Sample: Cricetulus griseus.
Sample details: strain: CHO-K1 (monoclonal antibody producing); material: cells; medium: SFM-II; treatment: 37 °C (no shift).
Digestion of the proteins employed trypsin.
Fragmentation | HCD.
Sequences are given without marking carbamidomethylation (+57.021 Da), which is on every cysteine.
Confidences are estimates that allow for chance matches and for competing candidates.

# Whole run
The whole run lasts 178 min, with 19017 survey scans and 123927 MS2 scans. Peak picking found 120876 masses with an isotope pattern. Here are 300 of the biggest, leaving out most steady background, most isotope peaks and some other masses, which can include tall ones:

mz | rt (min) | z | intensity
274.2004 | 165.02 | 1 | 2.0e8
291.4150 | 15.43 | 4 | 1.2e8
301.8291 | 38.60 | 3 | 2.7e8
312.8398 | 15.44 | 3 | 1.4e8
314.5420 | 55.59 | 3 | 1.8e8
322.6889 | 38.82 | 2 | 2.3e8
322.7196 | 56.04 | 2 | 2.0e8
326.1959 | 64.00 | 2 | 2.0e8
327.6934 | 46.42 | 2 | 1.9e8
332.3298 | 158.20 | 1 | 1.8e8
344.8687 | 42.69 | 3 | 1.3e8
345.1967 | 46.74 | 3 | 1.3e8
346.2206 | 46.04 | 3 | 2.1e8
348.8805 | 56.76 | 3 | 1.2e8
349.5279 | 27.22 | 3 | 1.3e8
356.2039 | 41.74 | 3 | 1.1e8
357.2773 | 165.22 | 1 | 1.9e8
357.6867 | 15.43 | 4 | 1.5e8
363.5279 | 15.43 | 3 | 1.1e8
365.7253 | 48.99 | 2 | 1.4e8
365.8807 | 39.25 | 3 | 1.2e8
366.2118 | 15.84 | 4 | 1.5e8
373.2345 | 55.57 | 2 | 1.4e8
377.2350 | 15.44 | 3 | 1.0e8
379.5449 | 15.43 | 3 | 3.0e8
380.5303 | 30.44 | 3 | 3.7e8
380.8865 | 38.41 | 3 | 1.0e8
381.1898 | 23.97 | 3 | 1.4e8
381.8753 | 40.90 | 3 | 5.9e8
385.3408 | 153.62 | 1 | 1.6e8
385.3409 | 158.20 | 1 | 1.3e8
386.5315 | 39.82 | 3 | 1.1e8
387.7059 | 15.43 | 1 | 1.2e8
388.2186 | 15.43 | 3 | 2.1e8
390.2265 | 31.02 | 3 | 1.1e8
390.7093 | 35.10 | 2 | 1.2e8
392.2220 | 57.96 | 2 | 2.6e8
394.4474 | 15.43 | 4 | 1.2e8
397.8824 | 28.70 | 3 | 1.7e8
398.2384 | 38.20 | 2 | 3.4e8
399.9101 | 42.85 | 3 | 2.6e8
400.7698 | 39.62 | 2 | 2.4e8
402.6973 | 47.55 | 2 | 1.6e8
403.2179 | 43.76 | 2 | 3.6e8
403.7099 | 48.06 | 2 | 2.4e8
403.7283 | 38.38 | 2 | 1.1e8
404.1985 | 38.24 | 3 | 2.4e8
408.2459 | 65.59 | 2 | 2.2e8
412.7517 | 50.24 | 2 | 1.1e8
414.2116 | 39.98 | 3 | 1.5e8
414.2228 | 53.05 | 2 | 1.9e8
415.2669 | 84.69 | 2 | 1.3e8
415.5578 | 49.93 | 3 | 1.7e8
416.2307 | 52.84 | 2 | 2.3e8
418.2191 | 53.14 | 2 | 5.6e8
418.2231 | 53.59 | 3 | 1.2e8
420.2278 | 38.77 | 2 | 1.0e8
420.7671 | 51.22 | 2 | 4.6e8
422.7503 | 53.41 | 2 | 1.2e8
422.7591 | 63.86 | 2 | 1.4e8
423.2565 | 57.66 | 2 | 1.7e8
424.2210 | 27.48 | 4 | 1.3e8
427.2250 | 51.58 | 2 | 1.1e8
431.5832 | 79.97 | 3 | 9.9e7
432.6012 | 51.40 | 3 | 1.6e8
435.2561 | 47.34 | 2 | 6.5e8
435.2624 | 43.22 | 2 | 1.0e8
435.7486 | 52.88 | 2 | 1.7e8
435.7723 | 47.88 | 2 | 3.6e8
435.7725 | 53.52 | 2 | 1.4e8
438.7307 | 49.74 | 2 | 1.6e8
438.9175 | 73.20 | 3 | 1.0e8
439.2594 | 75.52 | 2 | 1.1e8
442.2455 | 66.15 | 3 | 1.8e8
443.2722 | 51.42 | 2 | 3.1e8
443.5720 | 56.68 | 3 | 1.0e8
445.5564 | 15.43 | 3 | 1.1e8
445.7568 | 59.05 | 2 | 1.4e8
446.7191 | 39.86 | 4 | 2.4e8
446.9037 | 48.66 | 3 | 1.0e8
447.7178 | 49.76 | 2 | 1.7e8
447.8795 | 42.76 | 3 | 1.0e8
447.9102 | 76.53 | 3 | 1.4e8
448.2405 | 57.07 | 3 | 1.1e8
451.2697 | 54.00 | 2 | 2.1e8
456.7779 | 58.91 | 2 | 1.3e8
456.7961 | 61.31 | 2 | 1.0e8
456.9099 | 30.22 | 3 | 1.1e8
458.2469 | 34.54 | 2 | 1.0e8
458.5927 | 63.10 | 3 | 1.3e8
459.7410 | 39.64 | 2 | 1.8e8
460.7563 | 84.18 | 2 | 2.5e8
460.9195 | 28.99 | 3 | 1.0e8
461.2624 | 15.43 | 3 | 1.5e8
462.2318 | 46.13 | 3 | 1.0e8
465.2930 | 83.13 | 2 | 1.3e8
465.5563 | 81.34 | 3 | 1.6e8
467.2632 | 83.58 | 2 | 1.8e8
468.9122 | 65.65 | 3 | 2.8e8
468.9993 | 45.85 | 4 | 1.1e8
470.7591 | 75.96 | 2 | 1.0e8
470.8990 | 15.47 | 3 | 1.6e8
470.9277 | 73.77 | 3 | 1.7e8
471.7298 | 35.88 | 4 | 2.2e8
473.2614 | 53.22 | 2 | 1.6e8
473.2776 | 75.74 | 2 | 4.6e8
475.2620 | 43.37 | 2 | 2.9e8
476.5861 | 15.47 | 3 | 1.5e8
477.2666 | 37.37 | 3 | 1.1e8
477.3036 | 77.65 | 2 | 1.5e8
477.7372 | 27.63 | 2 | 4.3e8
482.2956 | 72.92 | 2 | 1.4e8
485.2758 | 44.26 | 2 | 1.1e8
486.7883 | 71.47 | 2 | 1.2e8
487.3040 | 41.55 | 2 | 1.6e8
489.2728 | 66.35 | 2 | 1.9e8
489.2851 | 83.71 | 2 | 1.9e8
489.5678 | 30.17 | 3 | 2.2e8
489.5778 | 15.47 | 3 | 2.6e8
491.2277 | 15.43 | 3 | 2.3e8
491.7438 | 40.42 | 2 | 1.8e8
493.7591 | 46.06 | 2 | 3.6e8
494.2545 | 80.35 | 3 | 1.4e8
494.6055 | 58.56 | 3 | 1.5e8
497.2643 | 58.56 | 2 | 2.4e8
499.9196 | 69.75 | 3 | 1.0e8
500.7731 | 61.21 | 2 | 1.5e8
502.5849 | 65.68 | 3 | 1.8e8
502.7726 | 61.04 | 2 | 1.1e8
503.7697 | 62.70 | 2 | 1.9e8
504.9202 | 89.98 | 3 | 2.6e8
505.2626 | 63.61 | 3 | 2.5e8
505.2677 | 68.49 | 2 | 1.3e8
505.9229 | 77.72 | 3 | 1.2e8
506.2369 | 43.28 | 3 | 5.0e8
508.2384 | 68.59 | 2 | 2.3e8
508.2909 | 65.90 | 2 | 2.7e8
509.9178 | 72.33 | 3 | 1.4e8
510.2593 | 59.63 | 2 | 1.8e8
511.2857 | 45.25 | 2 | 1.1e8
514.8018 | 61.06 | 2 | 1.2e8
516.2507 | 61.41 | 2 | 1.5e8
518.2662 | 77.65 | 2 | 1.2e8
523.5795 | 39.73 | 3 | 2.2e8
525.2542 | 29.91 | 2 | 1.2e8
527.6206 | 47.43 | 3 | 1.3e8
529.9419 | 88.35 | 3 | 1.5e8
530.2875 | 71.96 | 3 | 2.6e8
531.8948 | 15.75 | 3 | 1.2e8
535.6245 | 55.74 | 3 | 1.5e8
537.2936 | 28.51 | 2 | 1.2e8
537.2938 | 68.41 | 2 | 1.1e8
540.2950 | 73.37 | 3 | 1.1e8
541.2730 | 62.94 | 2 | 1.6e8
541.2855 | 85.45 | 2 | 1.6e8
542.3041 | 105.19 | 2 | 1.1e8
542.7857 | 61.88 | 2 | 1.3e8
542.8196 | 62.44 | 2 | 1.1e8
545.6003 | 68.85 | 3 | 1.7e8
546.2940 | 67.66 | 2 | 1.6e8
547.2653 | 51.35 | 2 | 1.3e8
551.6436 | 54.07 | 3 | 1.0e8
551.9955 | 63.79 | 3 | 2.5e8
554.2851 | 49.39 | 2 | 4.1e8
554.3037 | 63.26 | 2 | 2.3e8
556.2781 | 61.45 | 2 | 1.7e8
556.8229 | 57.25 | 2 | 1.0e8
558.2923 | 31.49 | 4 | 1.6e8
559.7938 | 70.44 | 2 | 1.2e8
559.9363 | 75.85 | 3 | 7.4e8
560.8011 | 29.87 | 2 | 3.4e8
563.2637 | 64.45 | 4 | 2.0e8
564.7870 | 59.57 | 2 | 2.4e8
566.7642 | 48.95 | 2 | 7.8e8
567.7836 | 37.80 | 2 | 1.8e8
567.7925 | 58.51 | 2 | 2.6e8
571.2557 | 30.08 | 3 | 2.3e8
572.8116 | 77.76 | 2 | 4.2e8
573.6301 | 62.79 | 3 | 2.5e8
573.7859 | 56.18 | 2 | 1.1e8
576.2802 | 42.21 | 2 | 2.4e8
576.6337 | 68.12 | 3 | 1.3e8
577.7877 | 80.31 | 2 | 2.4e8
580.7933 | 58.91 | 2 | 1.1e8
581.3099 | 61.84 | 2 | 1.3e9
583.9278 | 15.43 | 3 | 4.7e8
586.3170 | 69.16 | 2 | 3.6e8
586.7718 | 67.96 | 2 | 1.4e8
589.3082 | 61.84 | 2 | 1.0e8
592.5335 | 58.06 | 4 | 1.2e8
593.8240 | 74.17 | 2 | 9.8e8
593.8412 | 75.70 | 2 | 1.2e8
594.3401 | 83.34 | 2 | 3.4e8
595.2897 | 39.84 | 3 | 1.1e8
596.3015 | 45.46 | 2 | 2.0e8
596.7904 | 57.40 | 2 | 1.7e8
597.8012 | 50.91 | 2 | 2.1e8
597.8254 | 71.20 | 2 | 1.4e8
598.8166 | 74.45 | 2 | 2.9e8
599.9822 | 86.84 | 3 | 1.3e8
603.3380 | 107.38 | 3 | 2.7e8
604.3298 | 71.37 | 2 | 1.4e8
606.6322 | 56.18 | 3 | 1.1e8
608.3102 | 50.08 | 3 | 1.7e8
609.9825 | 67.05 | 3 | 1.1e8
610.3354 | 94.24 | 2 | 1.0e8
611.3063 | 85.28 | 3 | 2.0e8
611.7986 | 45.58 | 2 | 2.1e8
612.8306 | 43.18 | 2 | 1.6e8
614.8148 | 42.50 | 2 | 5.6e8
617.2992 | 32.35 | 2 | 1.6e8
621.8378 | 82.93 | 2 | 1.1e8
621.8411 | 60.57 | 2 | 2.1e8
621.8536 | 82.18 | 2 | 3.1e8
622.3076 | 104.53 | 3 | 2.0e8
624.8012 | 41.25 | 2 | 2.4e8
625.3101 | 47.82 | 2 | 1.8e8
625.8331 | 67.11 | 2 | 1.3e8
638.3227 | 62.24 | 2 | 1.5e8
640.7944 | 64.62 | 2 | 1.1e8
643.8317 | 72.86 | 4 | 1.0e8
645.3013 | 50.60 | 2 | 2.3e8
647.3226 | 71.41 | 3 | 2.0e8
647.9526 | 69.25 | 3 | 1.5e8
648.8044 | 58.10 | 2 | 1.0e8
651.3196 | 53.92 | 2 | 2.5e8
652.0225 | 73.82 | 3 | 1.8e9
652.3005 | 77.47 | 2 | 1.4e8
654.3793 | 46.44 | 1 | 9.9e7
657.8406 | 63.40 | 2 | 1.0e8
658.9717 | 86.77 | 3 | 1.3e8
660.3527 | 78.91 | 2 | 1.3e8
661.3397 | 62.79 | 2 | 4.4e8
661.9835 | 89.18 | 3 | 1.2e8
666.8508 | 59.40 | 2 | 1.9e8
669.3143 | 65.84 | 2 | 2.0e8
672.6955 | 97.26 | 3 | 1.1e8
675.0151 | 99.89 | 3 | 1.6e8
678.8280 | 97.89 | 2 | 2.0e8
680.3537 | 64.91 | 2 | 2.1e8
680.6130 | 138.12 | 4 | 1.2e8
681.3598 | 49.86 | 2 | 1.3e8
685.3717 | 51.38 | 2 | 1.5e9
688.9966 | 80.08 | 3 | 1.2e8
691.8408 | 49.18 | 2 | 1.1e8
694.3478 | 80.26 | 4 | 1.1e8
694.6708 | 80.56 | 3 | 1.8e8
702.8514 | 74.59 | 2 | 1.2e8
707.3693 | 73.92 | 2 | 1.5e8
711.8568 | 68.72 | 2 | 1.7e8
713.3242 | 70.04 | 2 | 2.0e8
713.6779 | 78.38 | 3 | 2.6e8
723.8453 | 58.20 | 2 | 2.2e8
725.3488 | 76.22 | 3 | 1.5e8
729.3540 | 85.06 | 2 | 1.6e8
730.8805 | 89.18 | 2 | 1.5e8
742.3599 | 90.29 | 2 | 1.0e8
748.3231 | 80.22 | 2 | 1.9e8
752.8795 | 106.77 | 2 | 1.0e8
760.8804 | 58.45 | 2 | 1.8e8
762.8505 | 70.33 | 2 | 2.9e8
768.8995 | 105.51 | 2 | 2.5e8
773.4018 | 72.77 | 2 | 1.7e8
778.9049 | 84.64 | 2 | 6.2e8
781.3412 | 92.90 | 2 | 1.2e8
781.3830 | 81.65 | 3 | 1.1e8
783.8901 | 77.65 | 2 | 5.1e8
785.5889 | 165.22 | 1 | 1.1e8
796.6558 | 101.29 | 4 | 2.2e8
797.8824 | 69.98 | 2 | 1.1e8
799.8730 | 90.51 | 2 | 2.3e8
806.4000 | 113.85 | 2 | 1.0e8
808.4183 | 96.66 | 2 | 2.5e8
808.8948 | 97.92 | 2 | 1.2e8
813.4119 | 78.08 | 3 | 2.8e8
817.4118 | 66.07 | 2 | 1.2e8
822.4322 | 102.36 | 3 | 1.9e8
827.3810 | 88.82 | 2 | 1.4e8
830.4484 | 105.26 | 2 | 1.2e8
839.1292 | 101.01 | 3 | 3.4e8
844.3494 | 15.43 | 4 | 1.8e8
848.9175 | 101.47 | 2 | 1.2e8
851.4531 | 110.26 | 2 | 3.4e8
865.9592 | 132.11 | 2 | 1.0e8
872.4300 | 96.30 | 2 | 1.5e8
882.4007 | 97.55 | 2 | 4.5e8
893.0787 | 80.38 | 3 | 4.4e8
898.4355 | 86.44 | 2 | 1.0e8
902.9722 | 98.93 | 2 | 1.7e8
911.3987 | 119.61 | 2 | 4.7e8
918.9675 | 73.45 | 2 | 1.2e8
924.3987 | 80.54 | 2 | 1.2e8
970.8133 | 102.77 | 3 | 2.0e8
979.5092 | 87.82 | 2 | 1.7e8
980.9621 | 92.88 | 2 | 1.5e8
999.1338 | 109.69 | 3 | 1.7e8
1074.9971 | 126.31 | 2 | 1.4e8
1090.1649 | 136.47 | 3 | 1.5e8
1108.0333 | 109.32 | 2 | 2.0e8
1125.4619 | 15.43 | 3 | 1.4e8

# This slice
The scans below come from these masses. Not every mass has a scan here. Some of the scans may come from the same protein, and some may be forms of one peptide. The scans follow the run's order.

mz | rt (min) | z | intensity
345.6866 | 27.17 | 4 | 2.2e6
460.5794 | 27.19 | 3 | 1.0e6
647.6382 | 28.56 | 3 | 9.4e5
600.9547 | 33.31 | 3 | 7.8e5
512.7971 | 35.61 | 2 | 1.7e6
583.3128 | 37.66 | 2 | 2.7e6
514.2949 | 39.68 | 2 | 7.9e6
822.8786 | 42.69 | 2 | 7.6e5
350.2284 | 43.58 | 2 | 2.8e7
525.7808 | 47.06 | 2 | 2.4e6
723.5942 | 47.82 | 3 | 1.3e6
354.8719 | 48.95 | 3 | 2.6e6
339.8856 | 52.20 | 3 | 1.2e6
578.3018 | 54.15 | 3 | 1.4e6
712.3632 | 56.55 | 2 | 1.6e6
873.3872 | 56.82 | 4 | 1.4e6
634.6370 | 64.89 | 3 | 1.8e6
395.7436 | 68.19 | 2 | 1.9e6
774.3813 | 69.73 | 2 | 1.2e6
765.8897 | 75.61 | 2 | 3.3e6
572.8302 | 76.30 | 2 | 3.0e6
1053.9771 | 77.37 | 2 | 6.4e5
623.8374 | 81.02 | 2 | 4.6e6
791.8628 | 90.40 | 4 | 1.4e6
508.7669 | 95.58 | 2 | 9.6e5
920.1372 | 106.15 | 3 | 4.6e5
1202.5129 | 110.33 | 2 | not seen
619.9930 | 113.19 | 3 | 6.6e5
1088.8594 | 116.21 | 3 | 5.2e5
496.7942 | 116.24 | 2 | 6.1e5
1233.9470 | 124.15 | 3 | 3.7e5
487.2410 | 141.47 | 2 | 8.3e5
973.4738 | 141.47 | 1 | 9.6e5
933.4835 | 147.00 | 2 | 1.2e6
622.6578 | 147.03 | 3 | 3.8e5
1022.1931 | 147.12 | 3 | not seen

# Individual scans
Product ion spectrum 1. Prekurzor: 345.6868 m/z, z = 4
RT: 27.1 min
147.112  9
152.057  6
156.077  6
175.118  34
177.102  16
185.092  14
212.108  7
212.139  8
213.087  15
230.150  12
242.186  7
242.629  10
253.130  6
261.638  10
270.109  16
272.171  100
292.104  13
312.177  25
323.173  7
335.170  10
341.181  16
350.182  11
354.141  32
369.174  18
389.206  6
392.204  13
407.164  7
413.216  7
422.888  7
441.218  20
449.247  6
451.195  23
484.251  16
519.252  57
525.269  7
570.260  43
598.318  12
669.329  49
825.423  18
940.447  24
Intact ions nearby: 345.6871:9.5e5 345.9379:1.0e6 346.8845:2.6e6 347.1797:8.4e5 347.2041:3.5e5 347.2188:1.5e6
Call: ITKPDGVVEEHR (0.99)
From: HCLS1-associated protein X-1 (Hax1, A0A3L7IGC1)
Labelled peaks:
mz,ion
175.118,y1
185.092,PD-CO internal
212.108,y3-H2O²⁺
212.139,TK-H2O internal
213.087,PD internal
230.150,TK internal
270.109,PDG internal
312.177,y2
335.170,y5²⁺
341.181,p-H2O⁴⁺
369.174,PDGV internal
389.206,y10³⁺
413.216,y7²⁺
422.888,y11³⁺
441.218,y3
519.252,y9²⁺
570.260,y4
669.329,y5
825.423,y7
940.447,y8

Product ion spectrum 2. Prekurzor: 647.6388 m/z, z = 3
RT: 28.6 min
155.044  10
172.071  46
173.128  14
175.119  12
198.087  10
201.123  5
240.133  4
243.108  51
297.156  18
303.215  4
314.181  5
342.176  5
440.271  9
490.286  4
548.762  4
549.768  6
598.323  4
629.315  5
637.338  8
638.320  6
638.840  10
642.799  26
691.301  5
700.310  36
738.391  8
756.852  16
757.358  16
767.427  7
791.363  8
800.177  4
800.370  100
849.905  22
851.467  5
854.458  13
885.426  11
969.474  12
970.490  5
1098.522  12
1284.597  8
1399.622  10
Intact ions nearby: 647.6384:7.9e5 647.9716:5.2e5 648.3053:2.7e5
Call: GNAVSIDGEEDSGGNVHKR (0.99)
From: Ribosomal RNA processing protein 1 homolog B isoform X2 (Rrp1b, A0A8C2LUX2)
Labelled peaks:
mz,ion
155.044,b2-NH3
172.071,b2
173.128,SI-CO internal
175.119,y1
201.123,SI internal
243.108,b3
303.215,y2
314.181,a4
342.176,b4
440.271,y3
549.768,y10²⁺
642.799,y12²⁺
691.301,y13-H2O²⁺
700.310,y13²⁺
756.852,y14²⁺
757.358,y14²⁺+i
767.427,y7
791.363,y15-H2O²⁺
800.370,y15²⁺
849.905,y16²⁺
854.458,y8
885.426,y17²⁺
969.474,y9
1098.522,y10
1284.597,y12
1399.622,y13

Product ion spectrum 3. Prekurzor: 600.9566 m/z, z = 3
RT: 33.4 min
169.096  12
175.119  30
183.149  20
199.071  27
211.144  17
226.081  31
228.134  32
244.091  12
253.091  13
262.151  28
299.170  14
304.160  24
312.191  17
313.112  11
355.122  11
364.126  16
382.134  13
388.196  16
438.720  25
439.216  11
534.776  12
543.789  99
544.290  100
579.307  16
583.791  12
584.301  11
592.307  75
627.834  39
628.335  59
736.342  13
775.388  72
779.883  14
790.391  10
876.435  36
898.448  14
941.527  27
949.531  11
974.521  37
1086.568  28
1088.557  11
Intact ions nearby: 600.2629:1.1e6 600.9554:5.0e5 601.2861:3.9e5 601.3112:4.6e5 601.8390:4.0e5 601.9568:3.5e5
Call: ENSSEPAPITPTCNKR (0.90)
From: Ribosomal RNA processing protein 1 homolog B isoform X2 (Rrp1b, A0A8C2LUX2)
Labelled peaks:
mz,ion
175.119,y1
226.081,b2-H2O
244.091,b2
312.191,PIT internal
313.112,b3-H2O
388.196,y6²⁺
438.720,y7²⁺
543.789,y9²⁺
544.290,y9²⁺+i
579.307,y10²⁺
627.834,y11²⁺
628.335,y11²⁺+i
775.388,y6
876.435,y7
1086.568,y9

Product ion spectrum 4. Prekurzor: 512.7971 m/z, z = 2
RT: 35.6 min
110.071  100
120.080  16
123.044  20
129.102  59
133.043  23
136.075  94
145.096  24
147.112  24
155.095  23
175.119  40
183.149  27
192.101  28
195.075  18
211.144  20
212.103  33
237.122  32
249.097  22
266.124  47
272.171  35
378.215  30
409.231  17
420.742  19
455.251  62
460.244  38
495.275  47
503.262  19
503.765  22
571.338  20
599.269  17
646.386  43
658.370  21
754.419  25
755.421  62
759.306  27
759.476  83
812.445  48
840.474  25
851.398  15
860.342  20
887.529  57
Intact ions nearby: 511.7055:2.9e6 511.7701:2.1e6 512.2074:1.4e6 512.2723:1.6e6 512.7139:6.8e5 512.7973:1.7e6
Call: HQIGSTLIR (0.99)
From: Phosphatase and actin regulator 4 (Phactr4, A0A8C2MU50)
Labelled peaks:
mz,ion
110.071,imm(H)
175.119,y1
249.097,b2-NH3
266.124,b2
646.386,y6
759.476,y7
887.529,y8

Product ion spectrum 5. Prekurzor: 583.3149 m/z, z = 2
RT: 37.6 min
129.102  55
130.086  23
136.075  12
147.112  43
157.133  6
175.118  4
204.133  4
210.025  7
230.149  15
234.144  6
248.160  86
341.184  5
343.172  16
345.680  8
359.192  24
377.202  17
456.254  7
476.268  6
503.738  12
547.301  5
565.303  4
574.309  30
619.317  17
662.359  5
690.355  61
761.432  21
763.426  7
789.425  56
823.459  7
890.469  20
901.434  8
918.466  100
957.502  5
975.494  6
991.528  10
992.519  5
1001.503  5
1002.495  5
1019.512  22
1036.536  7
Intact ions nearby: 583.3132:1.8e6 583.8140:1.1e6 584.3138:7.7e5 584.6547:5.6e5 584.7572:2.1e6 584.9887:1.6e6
Call: RADLYAVETK (0.99)
From: Omega-amidase NIT2 (Nit2, G3HMN4)
Labelled peaks:
mz,ion
129.102,y1-H2O
130.086,y1-NH3
136.075,imm(Y)
147.112,y1
230.149,y2-H2O
248.160,y2
343.172,b3
345.680,b6²⁺
359.192,y3-H2O
377.202,y3
456.254,b4
476.268,y4
547.301,y5
574.309,p-H2O²⁺
619.317,b5
662.359,a6
690.355,b6
761.432,a7
789.425,b7
823.459,y7
890.469,a8
901.434,b8-NH3
918.466,b8
1001.503,b9-H2O
1002.495,b9-NH3
1019.512,b9

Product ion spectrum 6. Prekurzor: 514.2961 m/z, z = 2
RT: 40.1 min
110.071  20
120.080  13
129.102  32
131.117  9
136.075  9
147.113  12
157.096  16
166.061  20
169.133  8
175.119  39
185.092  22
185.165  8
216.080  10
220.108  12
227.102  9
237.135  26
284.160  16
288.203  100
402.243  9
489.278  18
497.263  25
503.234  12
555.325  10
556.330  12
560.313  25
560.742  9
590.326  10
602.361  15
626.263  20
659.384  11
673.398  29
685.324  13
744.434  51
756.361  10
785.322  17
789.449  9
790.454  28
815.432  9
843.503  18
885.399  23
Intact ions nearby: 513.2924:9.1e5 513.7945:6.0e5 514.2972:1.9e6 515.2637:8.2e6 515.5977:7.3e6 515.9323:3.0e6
Call: SPVAATVVQR (0.99)
From: Eukaryotic translation initiation factor 4 gamma 3 isoform X1 (Eif4g3, A0A9J7GP77)
Labelled peaks:
mz,ion
157.096,a2
175.119,y1
185.092,b2
284.160,b3
402.243,y3
602.361,y5
673.398,y6
744.434,y7
843.503,y8

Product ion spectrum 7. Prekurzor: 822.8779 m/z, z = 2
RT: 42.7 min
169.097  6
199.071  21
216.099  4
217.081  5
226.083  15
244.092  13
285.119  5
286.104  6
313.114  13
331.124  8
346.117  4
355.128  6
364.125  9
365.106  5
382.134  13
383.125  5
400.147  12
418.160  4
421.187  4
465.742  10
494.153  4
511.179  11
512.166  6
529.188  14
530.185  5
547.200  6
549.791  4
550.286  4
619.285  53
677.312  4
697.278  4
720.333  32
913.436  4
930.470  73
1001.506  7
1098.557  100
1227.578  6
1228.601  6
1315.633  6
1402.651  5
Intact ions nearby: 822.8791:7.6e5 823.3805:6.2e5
Relative to scan 3, the neutral mass is about 156.11 Da lighter. Recurring here: that scan's b2. Shifted by that mass, divided by the ion's charge: scan 3's y6 to 619.285 (y5 here), y7 to 720.333 (y6 here), y9 to 930.470 (y8 here), y9²⁺ to 465.742 (y8²⁺ here).
Call: ENSSEPAPITPTCNK (0.99)
From: Ribosomal RNA processing protein 1 homolog B isoform X2 (Rrp1b, A0A8C2LUX2)
Labelled peaks:
mz,ion
169.097,PA internal
199.071,SE-H2O internal
216.099,a2
217.081,SE internal
226.083,b2-H2O
244.092,b2
313.114,b3-H2O
331.124,b3
400.147,b4-H2O
418.160,b4
421.187,y3
465.742,y8²⁺
529.188,b5-H2O
547.200,b5
619.285,y5
697.278,b7-H2O
720.333,y6
913.436,y8-NH3
930.470,y8
1001.506,y9
1098.557,y10

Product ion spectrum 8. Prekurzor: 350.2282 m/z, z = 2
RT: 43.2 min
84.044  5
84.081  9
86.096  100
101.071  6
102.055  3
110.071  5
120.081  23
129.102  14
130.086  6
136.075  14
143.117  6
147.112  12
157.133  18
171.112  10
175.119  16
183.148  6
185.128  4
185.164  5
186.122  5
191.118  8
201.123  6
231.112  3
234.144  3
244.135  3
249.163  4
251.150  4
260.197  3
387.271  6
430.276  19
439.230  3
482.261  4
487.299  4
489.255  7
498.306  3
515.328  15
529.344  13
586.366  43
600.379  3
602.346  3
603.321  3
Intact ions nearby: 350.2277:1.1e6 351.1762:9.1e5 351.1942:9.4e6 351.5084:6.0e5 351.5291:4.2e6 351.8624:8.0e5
Call: IGVGVVR (0.95)
From: N(6)-L-threonylcarbamoyladenine synthase (Osgep, A0A9J7J5G8)
Labelled peaks:
mz,ion
86.096,imm(L/I)
143.117,a2
171.112,b2
175.119,y1
430.276,y4
529.344,y5
586.366,y6

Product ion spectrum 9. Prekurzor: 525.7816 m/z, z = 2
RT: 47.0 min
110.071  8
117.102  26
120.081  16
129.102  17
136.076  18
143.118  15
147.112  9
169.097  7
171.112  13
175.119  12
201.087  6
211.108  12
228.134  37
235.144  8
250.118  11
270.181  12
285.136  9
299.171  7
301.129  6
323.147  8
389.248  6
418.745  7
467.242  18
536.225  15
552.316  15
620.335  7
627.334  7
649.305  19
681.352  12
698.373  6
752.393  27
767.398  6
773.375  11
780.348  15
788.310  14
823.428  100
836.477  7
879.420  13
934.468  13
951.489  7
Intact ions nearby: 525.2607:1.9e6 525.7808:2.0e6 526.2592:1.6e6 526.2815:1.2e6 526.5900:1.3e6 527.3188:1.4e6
Call: VQAAEYTLR (0.99)
From: Ubiquitin-like modifier-activating enzyme 5 (Uba5, A0A8C2LQ16)
Labelled peaks:
mz,ion
136.076,imm(Y)
175.119,y1
201.087,AE internal
211.108,b2-NH3
228.134,b2
299.171,b3
389.248,y3
467.242,y8-H2O²⁺
552.316,y4
681.352,y5
752.393,y6
823.428,y7
934.468,y8-NH3
951.489,y8
Further peaks fit a co-eluting peptide: AVVMISCNR (2+, m/z 525.26): b2 171.112, b3 270.181, y4 536.225, y5 649.305, y6 780.348, y7 879.420

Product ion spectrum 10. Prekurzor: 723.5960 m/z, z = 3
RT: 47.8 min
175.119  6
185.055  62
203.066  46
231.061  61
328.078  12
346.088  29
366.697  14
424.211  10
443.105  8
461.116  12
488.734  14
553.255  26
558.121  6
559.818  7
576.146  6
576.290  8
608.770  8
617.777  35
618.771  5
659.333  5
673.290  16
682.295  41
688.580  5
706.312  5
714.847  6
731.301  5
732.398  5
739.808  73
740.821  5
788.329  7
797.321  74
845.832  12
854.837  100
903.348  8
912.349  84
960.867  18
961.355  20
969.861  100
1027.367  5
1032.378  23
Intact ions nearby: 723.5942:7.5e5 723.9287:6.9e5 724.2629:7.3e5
Call: DDDDDDDEEEEDRGTWGR (0.99)
From: HCLS1-associated protein X-1 (Hax1, A0A3L7IGC1)
Labelled peaks:
mz,ion
175.119,y1
203.066,a2
231.061,b2
328.078,b3-H2O
346.088,b3
366.697,y6²⁺
424.211,y7²⁺
443.105,b4-H2O
461.116,b4
488.734,y8²⁺
553.255,y9²⁺
576.146,b5
576.290,y5
608.770,y10-H2O²⁺
617.777,y10²⁺
673.290,y11-H2O²⁺
682.295,y11²⁺
731.301,y12-NH3²⁺
732.398,y6
739.808,y12²⁺
788.329,y13-H2O²⁺
797.321,y13²⁺
845.832,y14-H2O²⁺
854.837,y14²⁺
903.348,y15-H2O²⁺
912.349,y15²⁺
960.867,y16-H2O²⁺
961.355,y16-NH3²⁺
969.861,y16²⁺
1027.367,y17²⁺

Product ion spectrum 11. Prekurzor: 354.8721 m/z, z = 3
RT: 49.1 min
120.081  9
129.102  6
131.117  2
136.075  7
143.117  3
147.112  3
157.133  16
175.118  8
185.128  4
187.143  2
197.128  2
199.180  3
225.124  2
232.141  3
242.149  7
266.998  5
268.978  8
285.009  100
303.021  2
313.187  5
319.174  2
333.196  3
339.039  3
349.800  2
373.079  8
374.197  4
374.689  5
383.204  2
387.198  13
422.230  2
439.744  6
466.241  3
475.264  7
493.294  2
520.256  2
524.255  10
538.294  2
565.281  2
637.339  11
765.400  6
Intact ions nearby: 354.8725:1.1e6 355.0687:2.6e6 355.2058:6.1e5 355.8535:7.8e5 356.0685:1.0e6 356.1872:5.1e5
Call: LALQLHPDR (0.99)
From: DnaJ homolog subfamily B member 11 (I79_016100, G3HYG7)
Labelled peaks:
mz,ion
157.133,a2
175.118,y1
185.128,b2
313.187,ALQ internal
319.174,y5²⁺
374.197,y6-H2O²⁺
374.689,y6-NH3²⁺
383.204,y6²⁺
387.198,y3
439.744,y7²⁺
475.264,y8²⁺
524.255,y4
637.339,y5
765.400,y6

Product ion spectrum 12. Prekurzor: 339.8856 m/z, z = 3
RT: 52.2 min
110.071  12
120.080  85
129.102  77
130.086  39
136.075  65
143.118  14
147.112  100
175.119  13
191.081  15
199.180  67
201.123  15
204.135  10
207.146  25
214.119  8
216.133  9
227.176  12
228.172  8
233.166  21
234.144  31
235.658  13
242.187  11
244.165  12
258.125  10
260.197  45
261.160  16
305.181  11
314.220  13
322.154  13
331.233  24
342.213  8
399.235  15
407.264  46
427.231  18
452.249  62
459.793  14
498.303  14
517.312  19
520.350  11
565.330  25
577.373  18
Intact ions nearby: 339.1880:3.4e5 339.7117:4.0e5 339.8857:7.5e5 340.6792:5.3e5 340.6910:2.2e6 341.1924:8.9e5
Call: VKNVGIFLK (0.99)
From: FACT complex subunit (Supt16h, A0A8C2M120)
Labelled peaks:
mz,ion
120.080,imm(F)
129.102,y1-H2O
130.086,y1-NH3
147.112,y1
204.135,y3²⁺
228.172,b2
242.187,y2-H2O
260.197,y2
314.220,a3
342.213,b3
399.235,KNVG internal
407.264,y3
459.793,y8²⁺
498.303,b5
520.350,y4
577.373,y5

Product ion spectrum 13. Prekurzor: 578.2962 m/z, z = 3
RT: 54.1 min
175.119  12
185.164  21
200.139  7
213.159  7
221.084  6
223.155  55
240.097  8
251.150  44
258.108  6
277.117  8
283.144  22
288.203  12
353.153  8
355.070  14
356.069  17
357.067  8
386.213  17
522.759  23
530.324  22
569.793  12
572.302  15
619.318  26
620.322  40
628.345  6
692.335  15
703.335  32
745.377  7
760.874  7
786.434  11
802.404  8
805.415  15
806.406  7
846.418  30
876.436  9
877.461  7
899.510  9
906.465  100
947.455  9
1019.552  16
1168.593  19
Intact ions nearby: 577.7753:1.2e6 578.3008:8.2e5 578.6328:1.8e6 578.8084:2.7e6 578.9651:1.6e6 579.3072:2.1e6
Call: VLSQHPTINDELPNR (0.90)
From: Flavin-containing monooxygenase 5 (Fmo5, G3HP87)
Labelled peaks:
mz,ion
175.119,y1
185.164,a2
213.159,b2
386.213,y3
572.302,p-H2O³⁺
628.345,y5
760.874,y13²⁺
1168.593,y10

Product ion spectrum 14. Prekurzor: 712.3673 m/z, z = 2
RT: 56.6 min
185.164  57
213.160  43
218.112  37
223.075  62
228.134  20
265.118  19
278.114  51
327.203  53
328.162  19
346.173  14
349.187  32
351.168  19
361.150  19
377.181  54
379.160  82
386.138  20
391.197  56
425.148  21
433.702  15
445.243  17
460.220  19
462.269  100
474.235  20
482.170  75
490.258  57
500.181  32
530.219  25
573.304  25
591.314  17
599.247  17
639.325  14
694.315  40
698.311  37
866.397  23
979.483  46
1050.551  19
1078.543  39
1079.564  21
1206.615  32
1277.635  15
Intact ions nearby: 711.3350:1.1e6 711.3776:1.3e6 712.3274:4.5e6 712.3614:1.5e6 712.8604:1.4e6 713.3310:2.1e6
Call: EREDPAPALVQAQ (0.90)
From: Large ribosomal subunit protein mL43 (Mrpl43, A0A3L7HY73)
Labelled peaks:
mz,ion
218.112,y2
328.162,y3-H2O
346.173,y3
433.702,b8²⁺
445.243,y4
530.219,b4
639.325,b12²⁺
698.311,b6
866.397,b8
979.483,b9
1050.551,a10
1078.543,b10
1206.615,b11
1277.635,b12

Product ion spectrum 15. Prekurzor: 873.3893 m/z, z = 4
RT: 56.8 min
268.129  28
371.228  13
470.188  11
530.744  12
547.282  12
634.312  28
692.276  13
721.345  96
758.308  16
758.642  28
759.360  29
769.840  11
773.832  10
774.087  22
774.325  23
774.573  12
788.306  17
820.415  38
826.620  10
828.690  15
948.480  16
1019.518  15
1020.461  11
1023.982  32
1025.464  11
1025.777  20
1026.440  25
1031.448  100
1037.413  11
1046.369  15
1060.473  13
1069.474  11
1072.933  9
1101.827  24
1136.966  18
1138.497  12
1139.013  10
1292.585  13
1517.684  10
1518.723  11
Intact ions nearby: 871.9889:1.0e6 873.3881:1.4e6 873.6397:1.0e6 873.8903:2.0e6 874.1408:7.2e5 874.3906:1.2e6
Call: STPLPQEDMSENDPTHGHPQSADAQVSSSEGVR (0.90)
From: Ribosomal RNA processing protein 1 homolog B isoform X2 (Rrp1b, A0A8C2LUX2)
Labelled peaks:
mz,ion
268.129,b3-H2O
470.188,PQED internal
547.282,y5
634.312,y6
721.345,y7
759.360,y15²⁺
820.415,y8
948.480,y9
1019.518,y10
1023.982,y20²⁺
1031.448,y29³⁺
1138.497,y22²⁺
1292.585,y13

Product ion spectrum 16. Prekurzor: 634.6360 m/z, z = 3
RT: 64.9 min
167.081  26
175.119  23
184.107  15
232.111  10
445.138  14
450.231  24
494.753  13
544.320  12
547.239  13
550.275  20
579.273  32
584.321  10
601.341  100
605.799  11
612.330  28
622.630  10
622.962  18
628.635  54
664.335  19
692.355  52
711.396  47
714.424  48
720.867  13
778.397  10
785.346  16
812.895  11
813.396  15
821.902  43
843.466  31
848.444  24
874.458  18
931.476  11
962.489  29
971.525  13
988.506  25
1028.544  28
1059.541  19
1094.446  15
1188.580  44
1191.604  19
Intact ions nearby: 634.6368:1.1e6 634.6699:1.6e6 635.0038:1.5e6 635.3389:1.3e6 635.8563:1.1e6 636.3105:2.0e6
Call: QMSDLVEHNGVLESSTR (0.99)
From: Ribosomal RNA processing protein 1 homolog B isoform X2 (Rrp1b, A0A8C2LUX2)
Labelled peaks:
mz,ion
175.119,y1
232.111,a2
445.138,b4-NH3
450.231,y4
547.239,b10-H2O²⁺
550.275,y10²⁺
579.273,y5
605.799,y11-H2O²⁺
628.635,p-H2O³⁺
664.335,y12²⁺
692.355,y6
720.867,y13²⁺
785.346,b7-H2O
812.895,y15-H2O²⁺
813.396,y15-NH3²⁺
821.902,y15²⁺
848.444,y8
962.489,y9
1094.446,b10-NH3
Further peaks fit a co-eluting peptide: VRPCVVYGGAEIGQQIR (3+, m/z 634.67): y4 544.320, y5 601.341, b5 612.330, b6 711.396, y6 714.424, y7 843.466, b7 874.458, b8 931.476, y9 971.525, b9 988.506, y10 1028.544, b10 1059.541, b11 1188.580, y11 1191.604

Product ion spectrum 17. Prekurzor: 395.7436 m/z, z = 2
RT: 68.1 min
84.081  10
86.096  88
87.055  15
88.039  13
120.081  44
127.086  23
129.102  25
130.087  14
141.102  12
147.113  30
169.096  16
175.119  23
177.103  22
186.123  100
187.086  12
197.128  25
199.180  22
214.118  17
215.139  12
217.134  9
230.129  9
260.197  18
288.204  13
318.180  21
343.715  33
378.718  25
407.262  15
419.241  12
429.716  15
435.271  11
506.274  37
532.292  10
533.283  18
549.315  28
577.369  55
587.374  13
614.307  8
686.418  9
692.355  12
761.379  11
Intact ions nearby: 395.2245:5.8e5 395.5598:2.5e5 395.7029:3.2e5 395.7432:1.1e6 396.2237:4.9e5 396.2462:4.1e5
Compared with scan 12, this peptide measures about 227.16 Da lighter. Recurring here: that scan's y1, y2, y3 and y5.
Call: NVGIFLK (0.98)
From: FACT complex subunit (Supt16h, A0A8C2M120)
Labelled peaks:
mz,ion
84.081,imm(K-NH3)
86.096,imm(L/I)
87.055,a1
120.081,imm(F)
129.102,y1-H2O
130.087,y1-NH3
147.113,y1
186.123,a2
214.118,b2
260.197,y2
318.180,GIF internal
407.262,y3
577.369,y5

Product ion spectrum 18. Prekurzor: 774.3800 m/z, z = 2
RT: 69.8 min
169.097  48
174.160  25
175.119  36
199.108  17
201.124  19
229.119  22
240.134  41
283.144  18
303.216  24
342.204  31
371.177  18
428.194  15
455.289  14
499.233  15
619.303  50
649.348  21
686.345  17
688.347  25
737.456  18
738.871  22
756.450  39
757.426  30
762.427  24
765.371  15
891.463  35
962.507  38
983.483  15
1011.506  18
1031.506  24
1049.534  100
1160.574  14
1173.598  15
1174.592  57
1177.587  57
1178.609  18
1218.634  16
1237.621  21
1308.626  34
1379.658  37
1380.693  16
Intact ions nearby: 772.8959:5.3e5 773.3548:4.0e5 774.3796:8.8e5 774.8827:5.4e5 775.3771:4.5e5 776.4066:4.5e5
Call: APAMQSAELQFAQR (0.99)
From: Ribosomal RNA processing protein 1 homolog B isoform X2 (Rrp1b, A0A8C2LUX2)
Labelled peaks:
mz,ion
169.097,b2
175.119,y1
240.134,b3
371.177,b4
428.194,PAMQ internal
499.233,b5
649.348,y5
738.871,y13²⁺
762.427,y6
765.371,p-H2O²⁺
891.463,y7
962.507,y8
1049.534,y9
1160.574,y10-NH3
1177.587,y10
1308.626,y11
1379.658,y12

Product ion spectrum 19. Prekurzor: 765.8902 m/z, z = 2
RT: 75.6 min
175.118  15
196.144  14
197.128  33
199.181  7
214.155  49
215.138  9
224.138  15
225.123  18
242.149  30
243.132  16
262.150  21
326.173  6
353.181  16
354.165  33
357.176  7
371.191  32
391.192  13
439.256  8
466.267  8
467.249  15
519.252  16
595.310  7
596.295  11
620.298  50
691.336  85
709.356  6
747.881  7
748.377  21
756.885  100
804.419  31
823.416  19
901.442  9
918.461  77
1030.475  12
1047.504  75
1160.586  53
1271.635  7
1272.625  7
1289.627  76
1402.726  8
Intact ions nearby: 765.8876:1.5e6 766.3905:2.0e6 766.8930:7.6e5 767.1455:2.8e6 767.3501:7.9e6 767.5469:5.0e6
Call: QLELENLATQESR (0.99)
From: Tyrosine-protein phosphatase non-receptor type (Ptpn1, A0A9J7G7K2)
Labelled peaks:
mz,ion
175.118,y1
214.155,a2
215.138,LE-CO internal
224.138,b2-H2O
225.123,b2-NH3
242.149,b2
243.132,LE internal
262.150,y2
353.181,b3-H2O
354.165,b3-NH3
357.176,LEN internal
371.191,b3
391.192,y3
466.267,b4-H2O
467.249,b4-NH3
519.252,y4
595.310,b5-H2O
596.295,b5-NH3
620.298,y5
691.336,y6
709.356,b6-H2O
756.885,p-H2O²⁺
804.419,y7
823.416,b7-NH3
901.442,y8-NH3
918.461,y8
1030.475,y9-NH3
1047.504,y9
1160.586,y10
1289.627,y11

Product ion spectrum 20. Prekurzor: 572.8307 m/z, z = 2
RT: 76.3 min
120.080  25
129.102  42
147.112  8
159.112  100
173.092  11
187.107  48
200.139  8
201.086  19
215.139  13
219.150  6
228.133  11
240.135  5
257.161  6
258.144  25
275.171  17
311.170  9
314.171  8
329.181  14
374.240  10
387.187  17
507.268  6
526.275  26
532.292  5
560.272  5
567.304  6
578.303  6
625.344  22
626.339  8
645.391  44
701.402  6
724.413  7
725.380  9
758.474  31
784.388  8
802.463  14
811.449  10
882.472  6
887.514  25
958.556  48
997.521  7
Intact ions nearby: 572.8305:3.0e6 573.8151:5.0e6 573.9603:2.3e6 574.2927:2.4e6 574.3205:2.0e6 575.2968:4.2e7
Call: SVAEIASLVQK (0.99)
From: Large ribosomal subunit protein mL43 (Mrpl43, A0A3L7HY73)
Labelled peaks:
mz,ion
129.102,y1-H2O
147.112,y1
159.112,a2
173.092,AE-CO internal
187.107,b2
200.139,VQ-CO internal
201.086,AE internal
228.133,VQ internal
240.135,b3-H2O
257.161,y2-H2O
258.144,b3
275.171,y2
314.171,AEI internal
374.240,y3
387.187,b4
645.391,y6
758.474,y7
887.514,y8
958.556,y9

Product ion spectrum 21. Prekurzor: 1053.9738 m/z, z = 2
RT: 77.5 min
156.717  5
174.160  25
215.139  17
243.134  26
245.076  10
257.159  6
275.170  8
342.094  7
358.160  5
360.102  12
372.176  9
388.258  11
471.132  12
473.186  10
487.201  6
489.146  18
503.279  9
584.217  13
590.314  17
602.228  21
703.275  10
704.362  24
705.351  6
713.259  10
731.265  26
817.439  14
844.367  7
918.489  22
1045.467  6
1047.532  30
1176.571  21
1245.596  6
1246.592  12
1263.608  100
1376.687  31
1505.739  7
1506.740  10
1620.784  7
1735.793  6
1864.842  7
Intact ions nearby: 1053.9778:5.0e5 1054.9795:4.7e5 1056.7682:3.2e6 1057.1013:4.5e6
Call: LEEDDEISEETLNSDIQK (0.99)
From: DNA repair protein SWI5 homolog (I79_021012, G3IBJ1)
Labelled peaks:
mz,ion
215.139,a2
243.134,b2
245.076,ED internal
257.159,y2-H2O
275.170,y2
342.094,EDD-H2O internal
358.160,DEI internal
360.102,EDD internal
372.176,b3
388.258,y3
473.186,DDEI internal
487.201,b4
489.146,EEDD internal
503.279,y4
584.217,b5-H2O
590.314,y5
602.228,b5
703.275,a6
704.362,y6
713.259,b6-H2O
731.265,b6
817.439,y7
844.367,b7
918.489,y8
1045.467,p-NH3²⁺
1047.532,y9
1176.571,y10
1245.596,y11-H2O
1246.592,y11-NH3
1263.608,y11
1376.687,y12
1505.739,y13
1506.740,y13+i
1620.784,y14
1735.793,y15
1864.842,y16

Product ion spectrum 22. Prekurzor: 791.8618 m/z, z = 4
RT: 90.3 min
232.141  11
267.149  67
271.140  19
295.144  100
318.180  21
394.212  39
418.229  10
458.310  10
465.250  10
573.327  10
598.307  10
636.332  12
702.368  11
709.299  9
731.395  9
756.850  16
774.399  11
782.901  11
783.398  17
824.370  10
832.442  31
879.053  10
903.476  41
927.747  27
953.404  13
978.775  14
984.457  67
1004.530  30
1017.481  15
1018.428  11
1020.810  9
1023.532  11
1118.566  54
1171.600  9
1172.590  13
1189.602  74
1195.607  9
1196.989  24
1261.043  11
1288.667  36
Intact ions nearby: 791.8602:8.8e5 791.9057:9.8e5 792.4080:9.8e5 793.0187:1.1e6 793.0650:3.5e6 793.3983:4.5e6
Call: NVGIFLKNEDEEEEEEDKDEAEDLLGR (0.90)
From: FACT complex subunit (Supt16h, A0A8C2M120)
Labelled peaks:
mz,ion
232.141,y2
271.140,b3
318.180,GIF internal
458.310,y4
573.327,y5
702.368,y6
824.370,y14²⁺
927.747,y23³⁺
953.404,y16²⁺
984.457,y25³⁺
1017.481,y9
1196.989,y20²⁺
1261.043,y21²⁺
Further peaks fit a co-eluting peptide: FFVANTATEALEAAK (2+, m/z 791.91): b2 295.144, b3 394.212, y4 418.229, b4 465.250, y7 731.395, y8 832.442, y9 903.476, y10 1004.530, y11 1118.566, y12 1189.602, y13 1288.667

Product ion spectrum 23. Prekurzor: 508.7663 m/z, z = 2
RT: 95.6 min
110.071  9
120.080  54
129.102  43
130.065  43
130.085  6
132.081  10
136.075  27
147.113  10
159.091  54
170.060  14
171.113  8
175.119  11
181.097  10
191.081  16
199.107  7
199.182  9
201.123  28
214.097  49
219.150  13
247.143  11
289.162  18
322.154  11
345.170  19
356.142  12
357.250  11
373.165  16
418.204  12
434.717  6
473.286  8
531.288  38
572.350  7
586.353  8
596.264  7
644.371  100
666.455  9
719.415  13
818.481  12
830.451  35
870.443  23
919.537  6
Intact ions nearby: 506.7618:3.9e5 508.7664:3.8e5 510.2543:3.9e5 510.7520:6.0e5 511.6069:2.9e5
Call: WWILENR (0.99)
From: Mitochondrial import inner membrane translocase subunit Tim29 isoform X2 (Timm29, A0A9J7FSX0)
Labelled peaks:
mz,ion
159.091,imm(W)
175.119,y1
289.162,y2
345.170,a2
373.165,b2
418.204,y3
531.288,y4
644.371,y5
830.451,y6

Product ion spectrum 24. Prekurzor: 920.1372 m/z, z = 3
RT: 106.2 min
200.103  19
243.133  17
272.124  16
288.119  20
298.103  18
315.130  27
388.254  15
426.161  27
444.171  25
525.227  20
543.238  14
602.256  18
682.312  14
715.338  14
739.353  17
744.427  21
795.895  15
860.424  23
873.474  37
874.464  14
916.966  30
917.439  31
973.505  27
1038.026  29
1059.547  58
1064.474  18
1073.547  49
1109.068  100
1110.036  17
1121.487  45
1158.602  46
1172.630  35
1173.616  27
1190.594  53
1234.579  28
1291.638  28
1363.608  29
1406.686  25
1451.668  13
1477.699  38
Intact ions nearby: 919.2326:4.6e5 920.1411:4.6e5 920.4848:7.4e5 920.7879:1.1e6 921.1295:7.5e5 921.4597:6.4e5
Call: YKPIVLTDDQVDQALWEEQVLQK (0.90)
From: Mitochondrial import inner membrane translocase subunit Tim29 isoform X2 (Timm29, A0A9J7FSX0)
Labelled peaks:
mz,ion
388.254,y3
744.427,y6
873.474,y7
1059.547,y8
1172.630,y9
1173.616,b10

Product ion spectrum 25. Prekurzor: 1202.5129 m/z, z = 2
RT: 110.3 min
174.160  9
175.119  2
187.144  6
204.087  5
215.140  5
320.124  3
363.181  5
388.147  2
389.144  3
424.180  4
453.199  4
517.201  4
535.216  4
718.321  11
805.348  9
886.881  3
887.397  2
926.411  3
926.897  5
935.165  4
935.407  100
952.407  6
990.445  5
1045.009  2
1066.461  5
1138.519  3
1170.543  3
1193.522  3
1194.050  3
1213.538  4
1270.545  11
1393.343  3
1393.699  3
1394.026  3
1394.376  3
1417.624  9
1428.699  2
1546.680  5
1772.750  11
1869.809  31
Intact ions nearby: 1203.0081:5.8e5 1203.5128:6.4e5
Call: FDGSQPPEEFGFNFSPEEGMR (0.99)
From: HCLS1-associated protein X-1 (Hax1, A0A3L7IGC1)
Labelled peaks:
mz,ion
175.119,y1
320.124,b3
363.181,y3
388.147,DGSQ internal
389.144,b4-H2O
453.199,PPEE internal
517.201,b5-H2O
535.216,b5
718.321,y6
805.348,y7
886.881,y15²⁺
926.411,y16-H2O²⁺
926.897,y16-NH3²⁺
935.407,y16²⁺
952.407,y8
990.445,y17-H2O²⁺
1066.461,y9
1193.522,p-H2O²⁺
1213.538,y10
1270.545,y11
1417.624,y12
1546.680,y13
1772.750,y15
1869.809,y16

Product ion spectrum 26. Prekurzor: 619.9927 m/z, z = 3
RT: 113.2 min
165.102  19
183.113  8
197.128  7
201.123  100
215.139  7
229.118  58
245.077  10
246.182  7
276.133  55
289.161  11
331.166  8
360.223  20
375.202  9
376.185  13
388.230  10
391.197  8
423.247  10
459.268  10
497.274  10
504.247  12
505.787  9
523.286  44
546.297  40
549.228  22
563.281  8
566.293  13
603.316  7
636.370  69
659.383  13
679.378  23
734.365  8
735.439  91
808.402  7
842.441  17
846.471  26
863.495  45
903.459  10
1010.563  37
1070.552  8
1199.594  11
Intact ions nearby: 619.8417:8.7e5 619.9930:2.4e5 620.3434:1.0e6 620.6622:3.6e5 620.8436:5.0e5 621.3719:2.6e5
Call: SHLIDIYLDELSAVGGR (0.99)
From: Ribosomal RNA processing protein 1 homolog B isoform X2 (Rrp1b, A0A8C2LUX2)
Labelled peaks:
mz,ion
289.161,y3
388.230,y4
459.268,y5
546.297,y6
566.293,b5
659.383,y7
679.378,b6
842.441,b7
903.459,y9
1070.552,b9
1199.594,b10
Further peaks fit a co-eluting peptide: DLFQVIYNVK (2+, m/z 619.84): b2 229.118, y2 246.182, y3 360.223, b3 376.185, b4 504.247, y4 523.286, b5 603.316, y5 636.370, y6 735.439, y7 863.495, y8 1010.563

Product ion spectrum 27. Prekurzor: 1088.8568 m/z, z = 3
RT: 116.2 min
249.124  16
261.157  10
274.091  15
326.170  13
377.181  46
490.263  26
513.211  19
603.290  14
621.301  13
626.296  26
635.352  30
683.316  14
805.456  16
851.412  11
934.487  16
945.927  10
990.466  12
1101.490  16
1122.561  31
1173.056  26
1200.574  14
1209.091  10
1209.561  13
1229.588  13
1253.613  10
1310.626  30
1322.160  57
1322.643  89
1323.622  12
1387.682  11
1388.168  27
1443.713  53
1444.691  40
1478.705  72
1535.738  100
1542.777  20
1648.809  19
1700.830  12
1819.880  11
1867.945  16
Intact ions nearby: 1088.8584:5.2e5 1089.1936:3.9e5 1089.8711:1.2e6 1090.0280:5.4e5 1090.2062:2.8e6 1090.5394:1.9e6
Call: TFQIMPEVEFSSPLDVPQDISQQEDQKK via the M+1 peak (0.90)
From: Phosphatase and actin regulator 4 (Phactr4, A0A8C2MU50)
Labelled peaks:
mz,ion
249.124,b2
326.170,PEV internal
377.181,b3
490.263,b4
603.290,b5-H2O
621.301,b5
934.487,y16²⁺
990.466,y8
1200.574,y10-H2O
1209.091,y21²⁺
1322.160,y23²⁺
1387.682,y24²⁺
1443.713,y12
1542.777,y13
1867.945,y16

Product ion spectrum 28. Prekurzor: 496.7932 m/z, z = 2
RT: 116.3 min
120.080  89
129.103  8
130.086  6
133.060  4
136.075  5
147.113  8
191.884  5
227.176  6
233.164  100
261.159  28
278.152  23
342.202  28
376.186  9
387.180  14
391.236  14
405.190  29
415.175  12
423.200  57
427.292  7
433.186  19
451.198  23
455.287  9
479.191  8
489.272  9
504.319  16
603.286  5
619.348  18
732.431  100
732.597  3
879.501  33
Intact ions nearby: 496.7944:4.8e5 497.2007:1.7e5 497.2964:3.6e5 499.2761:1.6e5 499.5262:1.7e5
Call: LFLDILMK (0.99)
From: Ribosomal RNA processing protein 1 homolog B isoform X2 (Rrp1b, A0A8C2LUX2)
Labelled peaks:
mz,ion
120.080,imm(F)
129.103,y1-H2O
130.086,y1-NH3
147.113,y1
227.176,IL internal
233.164,a2
261.159,b2
278.152,y2
342.202,LDI internal
376.186,FLD internal
391.236,y3
455.287,LDIL internal
489.272,b4
504.319,y4
619.348,y5
732.431,y6
879.501,y7

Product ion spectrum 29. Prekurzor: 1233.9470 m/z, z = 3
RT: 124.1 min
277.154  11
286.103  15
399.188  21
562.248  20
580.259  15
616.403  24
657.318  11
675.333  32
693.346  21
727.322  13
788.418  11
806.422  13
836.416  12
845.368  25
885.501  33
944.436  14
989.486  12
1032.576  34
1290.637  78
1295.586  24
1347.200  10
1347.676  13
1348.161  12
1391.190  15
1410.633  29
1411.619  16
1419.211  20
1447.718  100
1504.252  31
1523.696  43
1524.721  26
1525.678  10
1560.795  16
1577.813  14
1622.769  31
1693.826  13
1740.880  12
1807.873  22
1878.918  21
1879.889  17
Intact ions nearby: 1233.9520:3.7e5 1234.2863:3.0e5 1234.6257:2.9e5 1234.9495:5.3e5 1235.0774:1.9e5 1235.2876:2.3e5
Call: ESSIYLIGGSIPEEDAGKLYNTCAVFGPDGSLLVK (0.90)
From: Omega-amidase NIT2 (Nit2, G3HMN4)
Labelled peaks:
mz,ion
277.154,IY internal
286.103,b3-H2O
399.188,b4-H2O
562.248,b5-H2O
580.259,b5
616.403,y6
675.333,b6-H2O
693.346,b6
788.418,b7-H2O
806.422,b7
885.501,y9
989.486,b10-H2O
1032.576,y10
1290.637,y24²⁺
1347.200,y25²⁺
1419.211,y27²⁺
1447.718,y28²⁺
1504.252,y29²⁺
1560.795,y30²⁺
1577.813,y15
1740.880,y16

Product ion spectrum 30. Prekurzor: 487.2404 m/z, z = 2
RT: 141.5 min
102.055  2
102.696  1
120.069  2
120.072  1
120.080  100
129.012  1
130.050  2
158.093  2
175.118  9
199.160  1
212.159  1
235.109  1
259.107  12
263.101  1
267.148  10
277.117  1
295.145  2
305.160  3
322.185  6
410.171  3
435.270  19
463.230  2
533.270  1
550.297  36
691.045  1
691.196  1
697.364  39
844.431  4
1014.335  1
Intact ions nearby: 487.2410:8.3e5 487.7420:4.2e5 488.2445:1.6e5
Call: (ac)-SFFDLFR (0.99)
From: HCLS1-associated protein X-1 (Hax1, A0A3L7IGC1)
Labelled peaks:
mz,ion
102.055,a1
120.080,imm(F)
130.050,b1
158.093,y1-NH3
175.118,y1
235.109,FD-CO internal
259.107,b2-H2O
263.101,FD internal
267.148,FF-CO internal
277.117,b2
295.145,FF internal
305.160,y2-NH3
322.185,y2
410.171,FFD internal
435.270,y3
533.270,y4-NH3
550.297,y4
697.364,y5
844.431,y6

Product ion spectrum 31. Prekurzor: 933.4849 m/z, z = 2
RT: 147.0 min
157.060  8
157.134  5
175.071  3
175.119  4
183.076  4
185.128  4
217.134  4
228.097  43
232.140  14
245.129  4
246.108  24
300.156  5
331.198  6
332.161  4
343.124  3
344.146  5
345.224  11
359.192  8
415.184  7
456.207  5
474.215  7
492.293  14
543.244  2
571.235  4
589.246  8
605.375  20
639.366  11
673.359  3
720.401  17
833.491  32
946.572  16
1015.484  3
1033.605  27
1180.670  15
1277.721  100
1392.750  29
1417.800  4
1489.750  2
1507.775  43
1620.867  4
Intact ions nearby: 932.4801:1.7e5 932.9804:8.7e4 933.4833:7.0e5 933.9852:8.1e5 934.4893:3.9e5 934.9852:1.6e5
Call: SSALDDPFSILDLFLGR (0.99)
From: HCLS1-associated protein X-1 (Hax1, A0A3L7IGC1)
Labelled peaks:
mz,ion
157.060,b2-H2O
157.134,AL-CO internal
175.071,b2
175.119,y1
185.128,AL internal
217.134,PF-CO internal
228.097,b3-H2O
232.140,y2
245.129,PF internal
246.108,b3
300.156,ALD internal
331.198,a4
332.161,PFS internal
344.146,LDD internal
345.224,y3
359.192,b4
415.184,ALDD internal
456.207,b5-H2O
474.215,b5
492.293,y4
571.235,b6-H2O
589.246,b6
605.375,y5
639.366,y11²⁺
673.359,PFSILD internal
720.401,y6
833.491,y7
946.572,y8
1033.605,y9
1180.670,y10
1277.721,y11
1392.750,y12
1507.775,y13
1620.867,y14

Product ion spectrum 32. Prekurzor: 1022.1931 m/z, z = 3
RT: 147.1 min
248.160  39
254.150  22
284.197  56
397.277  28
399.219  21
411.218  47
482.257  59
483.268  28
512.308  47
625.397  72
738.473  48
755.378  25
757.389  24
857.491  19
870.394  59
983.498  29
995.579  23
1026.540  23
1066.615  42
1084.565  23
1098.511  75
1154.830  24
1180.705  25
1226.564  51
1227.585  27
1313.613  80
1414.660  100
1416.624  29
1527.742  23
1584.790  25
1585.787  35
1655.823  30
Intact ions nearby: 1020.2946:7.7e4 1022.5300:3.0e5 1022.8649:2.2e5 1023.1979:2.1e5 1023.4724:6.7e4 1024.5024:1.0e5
Call: AVILDLLQEALTEAGLTSQDIDCIAYTK (0.99)
From: N(6)-L-threonylcarbamoyladenine synthase (Osgep, A0A9J7J5G8)
Labelled peaks:
mz,ion
248.160,y2
284.197,b3
397.277,b4
411.218,y3
482.257,y4
512.308,b5
625.397,b6
738.473,b7
755.378,y6
870.394,y7
983.498,y8
995.579,b9
1066.615,b10
1098.511,y9
1226.564,y10
1313.613,y11
1414.660,y12
1527.742,y13
1655.823,y15

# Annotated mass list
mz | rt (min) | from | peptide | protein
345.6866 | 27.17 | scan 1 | ITKPDGVVEEHR | Hax1
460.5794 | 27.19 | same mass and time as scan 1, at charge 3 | ITKPDGVVEEHR | Hax1
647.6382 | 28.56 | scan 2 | GNAVSIDGEEDSGGNVHKR | Rrp1b
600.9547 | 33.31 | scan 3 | ENSSEPAPITPTCNKR | Rrp1b
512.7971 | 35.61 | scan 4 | HQIGSTLIR | Phactr4
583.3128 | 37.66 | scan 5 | RADLYAVETK | Nit2
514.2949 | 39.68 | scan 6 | SPVAATVVQR | Eif4g3
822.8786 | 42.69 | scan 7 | ENSSEPAPITPTCNK | Rrp1b
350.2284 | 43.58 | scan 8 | IGVGVVR | Osgep
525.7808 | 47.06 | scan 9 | VQAAEYTLR | Uba5
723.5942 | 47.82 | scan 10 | DDDDDDDEEEEDRGTWGR | Hax1
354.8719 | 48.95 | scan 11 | LALQLHPDR | DnaJ homolog subfamily B member 11 (G3HYG7)
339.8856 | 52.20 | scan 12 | VKNVGIFLK | Supt16h
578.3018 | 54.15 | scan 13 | VLSQHPTINDELPNR | Fmo5
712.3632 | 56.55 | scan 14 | EREDPAPALVQAQ | Mrpl43
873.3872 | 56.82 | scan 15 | STPLPQEDMSENDPTHGHPQSADAQVSSSEGVR | Rrp1b
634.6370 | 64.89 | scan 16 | QMSDLVEHNGVLESSTR | Rrp1b
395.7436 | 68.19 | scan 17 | NVGIFLK | Supt16h
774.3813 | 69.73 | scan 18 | APAMQSAELQFAQR | Rrp1b
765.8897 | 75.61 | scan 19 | QLELENLATQESR | Ptpn1
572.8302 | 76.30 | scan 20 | SVAEIASLVQK | Mrpl43
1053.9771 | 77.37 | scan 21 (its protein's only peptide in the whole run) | LEEDDEISEETLNSDIQK | DNA repair protein SWI5 homolog (G3IBJ1) (rests on one peptide)
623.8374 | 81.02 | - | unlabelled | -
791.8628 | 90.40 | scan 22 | NVGIFLKNEDEEEEEEDKDEAEDLLGR | Supt16h
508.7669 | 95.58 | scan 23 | WWILENR | Timm29
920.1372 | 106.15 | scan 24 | YKPIVLTDDQVDQALWEEQVLQK | Timm29
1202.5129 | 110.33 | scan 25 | FDGSQPPEEFGFNFSPEEGMR | Hax1
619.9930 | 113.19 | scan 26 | SHLIDIYLDELSAVGGR | Rrp1b
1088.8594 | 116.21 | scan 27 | TFQIMPEVEFSSPLDVPQDISQQEDQKK via the M+1 peak | Phactr4
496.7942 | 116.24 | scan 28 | LFLDILMK | Rrp1b
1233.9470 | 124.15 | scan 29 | ESSIYLIGGSIPEEDAGKLYNTCAVFGPDGSLLVK | Nit2
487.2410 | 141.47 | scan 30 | (ac)-SFFDLFR | Hax1
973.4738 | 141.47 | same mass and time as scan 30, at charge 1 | (ac)-SFFDLFR | Hax1
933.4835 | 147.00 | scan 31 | SSALDDPFSILDLFLGR | Hax1
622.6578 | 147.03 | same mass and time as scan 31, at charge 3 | SSALDDPFSILDLFLGR | Hax1
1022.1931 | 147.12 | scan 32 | AVILDLLQEALTEAGLTSQDIDCIAYTK | Osgep

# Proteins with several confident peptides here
- Scans 1, 10, 25, 30 and 31: 5 peptides of HCLS1-associated protein X-1 (Hax1, A0A3L7IGC1). These scans cover residues 2-8, 30-47, 52-72, 214-225 and 256-272 of its 277 residues.
- Scans 2, 3, 7, 15, 16, 18, 26 and 28: 8 peptides of Ribosomal RNA processing protein 1 homolog B isoform X2 (Rrp1b, A0A8C2LUX2). These scans cover residues 2-15, 144-151, 166-182, 378-396, 453-468, 485-517 and 592-608 of its 745 residues.
- Scans 4 and 27: 2 peptides of Phosphatase and actin regulator 4 (Phactr4, A0A8C2MU50). These scans cover residues 373-400 and 590-598 of its 713 residues.
- Scans 5 and 29: 2 peptides of Omega-amidase NIT2 (Nit2, G3HMN4). These scans cover residues 75-109 and 265-274 of its 276 residues.
- Scans 8 and 32: 2 peptides of N(6)-L-threonylcarbamoyladenine synthase (Osgep, A0A9J7J5G8). These scans cover residues 14-20 and 51-78 of its 373 residues.
- Scans 12, 17 and 22: 3 peptides of FACT complex subunit (Supt16h, A0A8C2M120). These scans cover residues 425-453 of its 1047 residues.
- Scans 14 and 20: 2 peptides of Large ribosomal subunit protein mL43 (Mrpl43, A0A3L7HY73). These scans cover residues 93-103 and 147-159 of its 159 residues.
- Scans 23 and 24: 2 peptides of Mitochondrial import inner membrane translocase subunit Tim29 isoform X2 (Timm29, A0A9J7FSX0). These scans cover residues 190-196 and 235-257 of its 278 residues.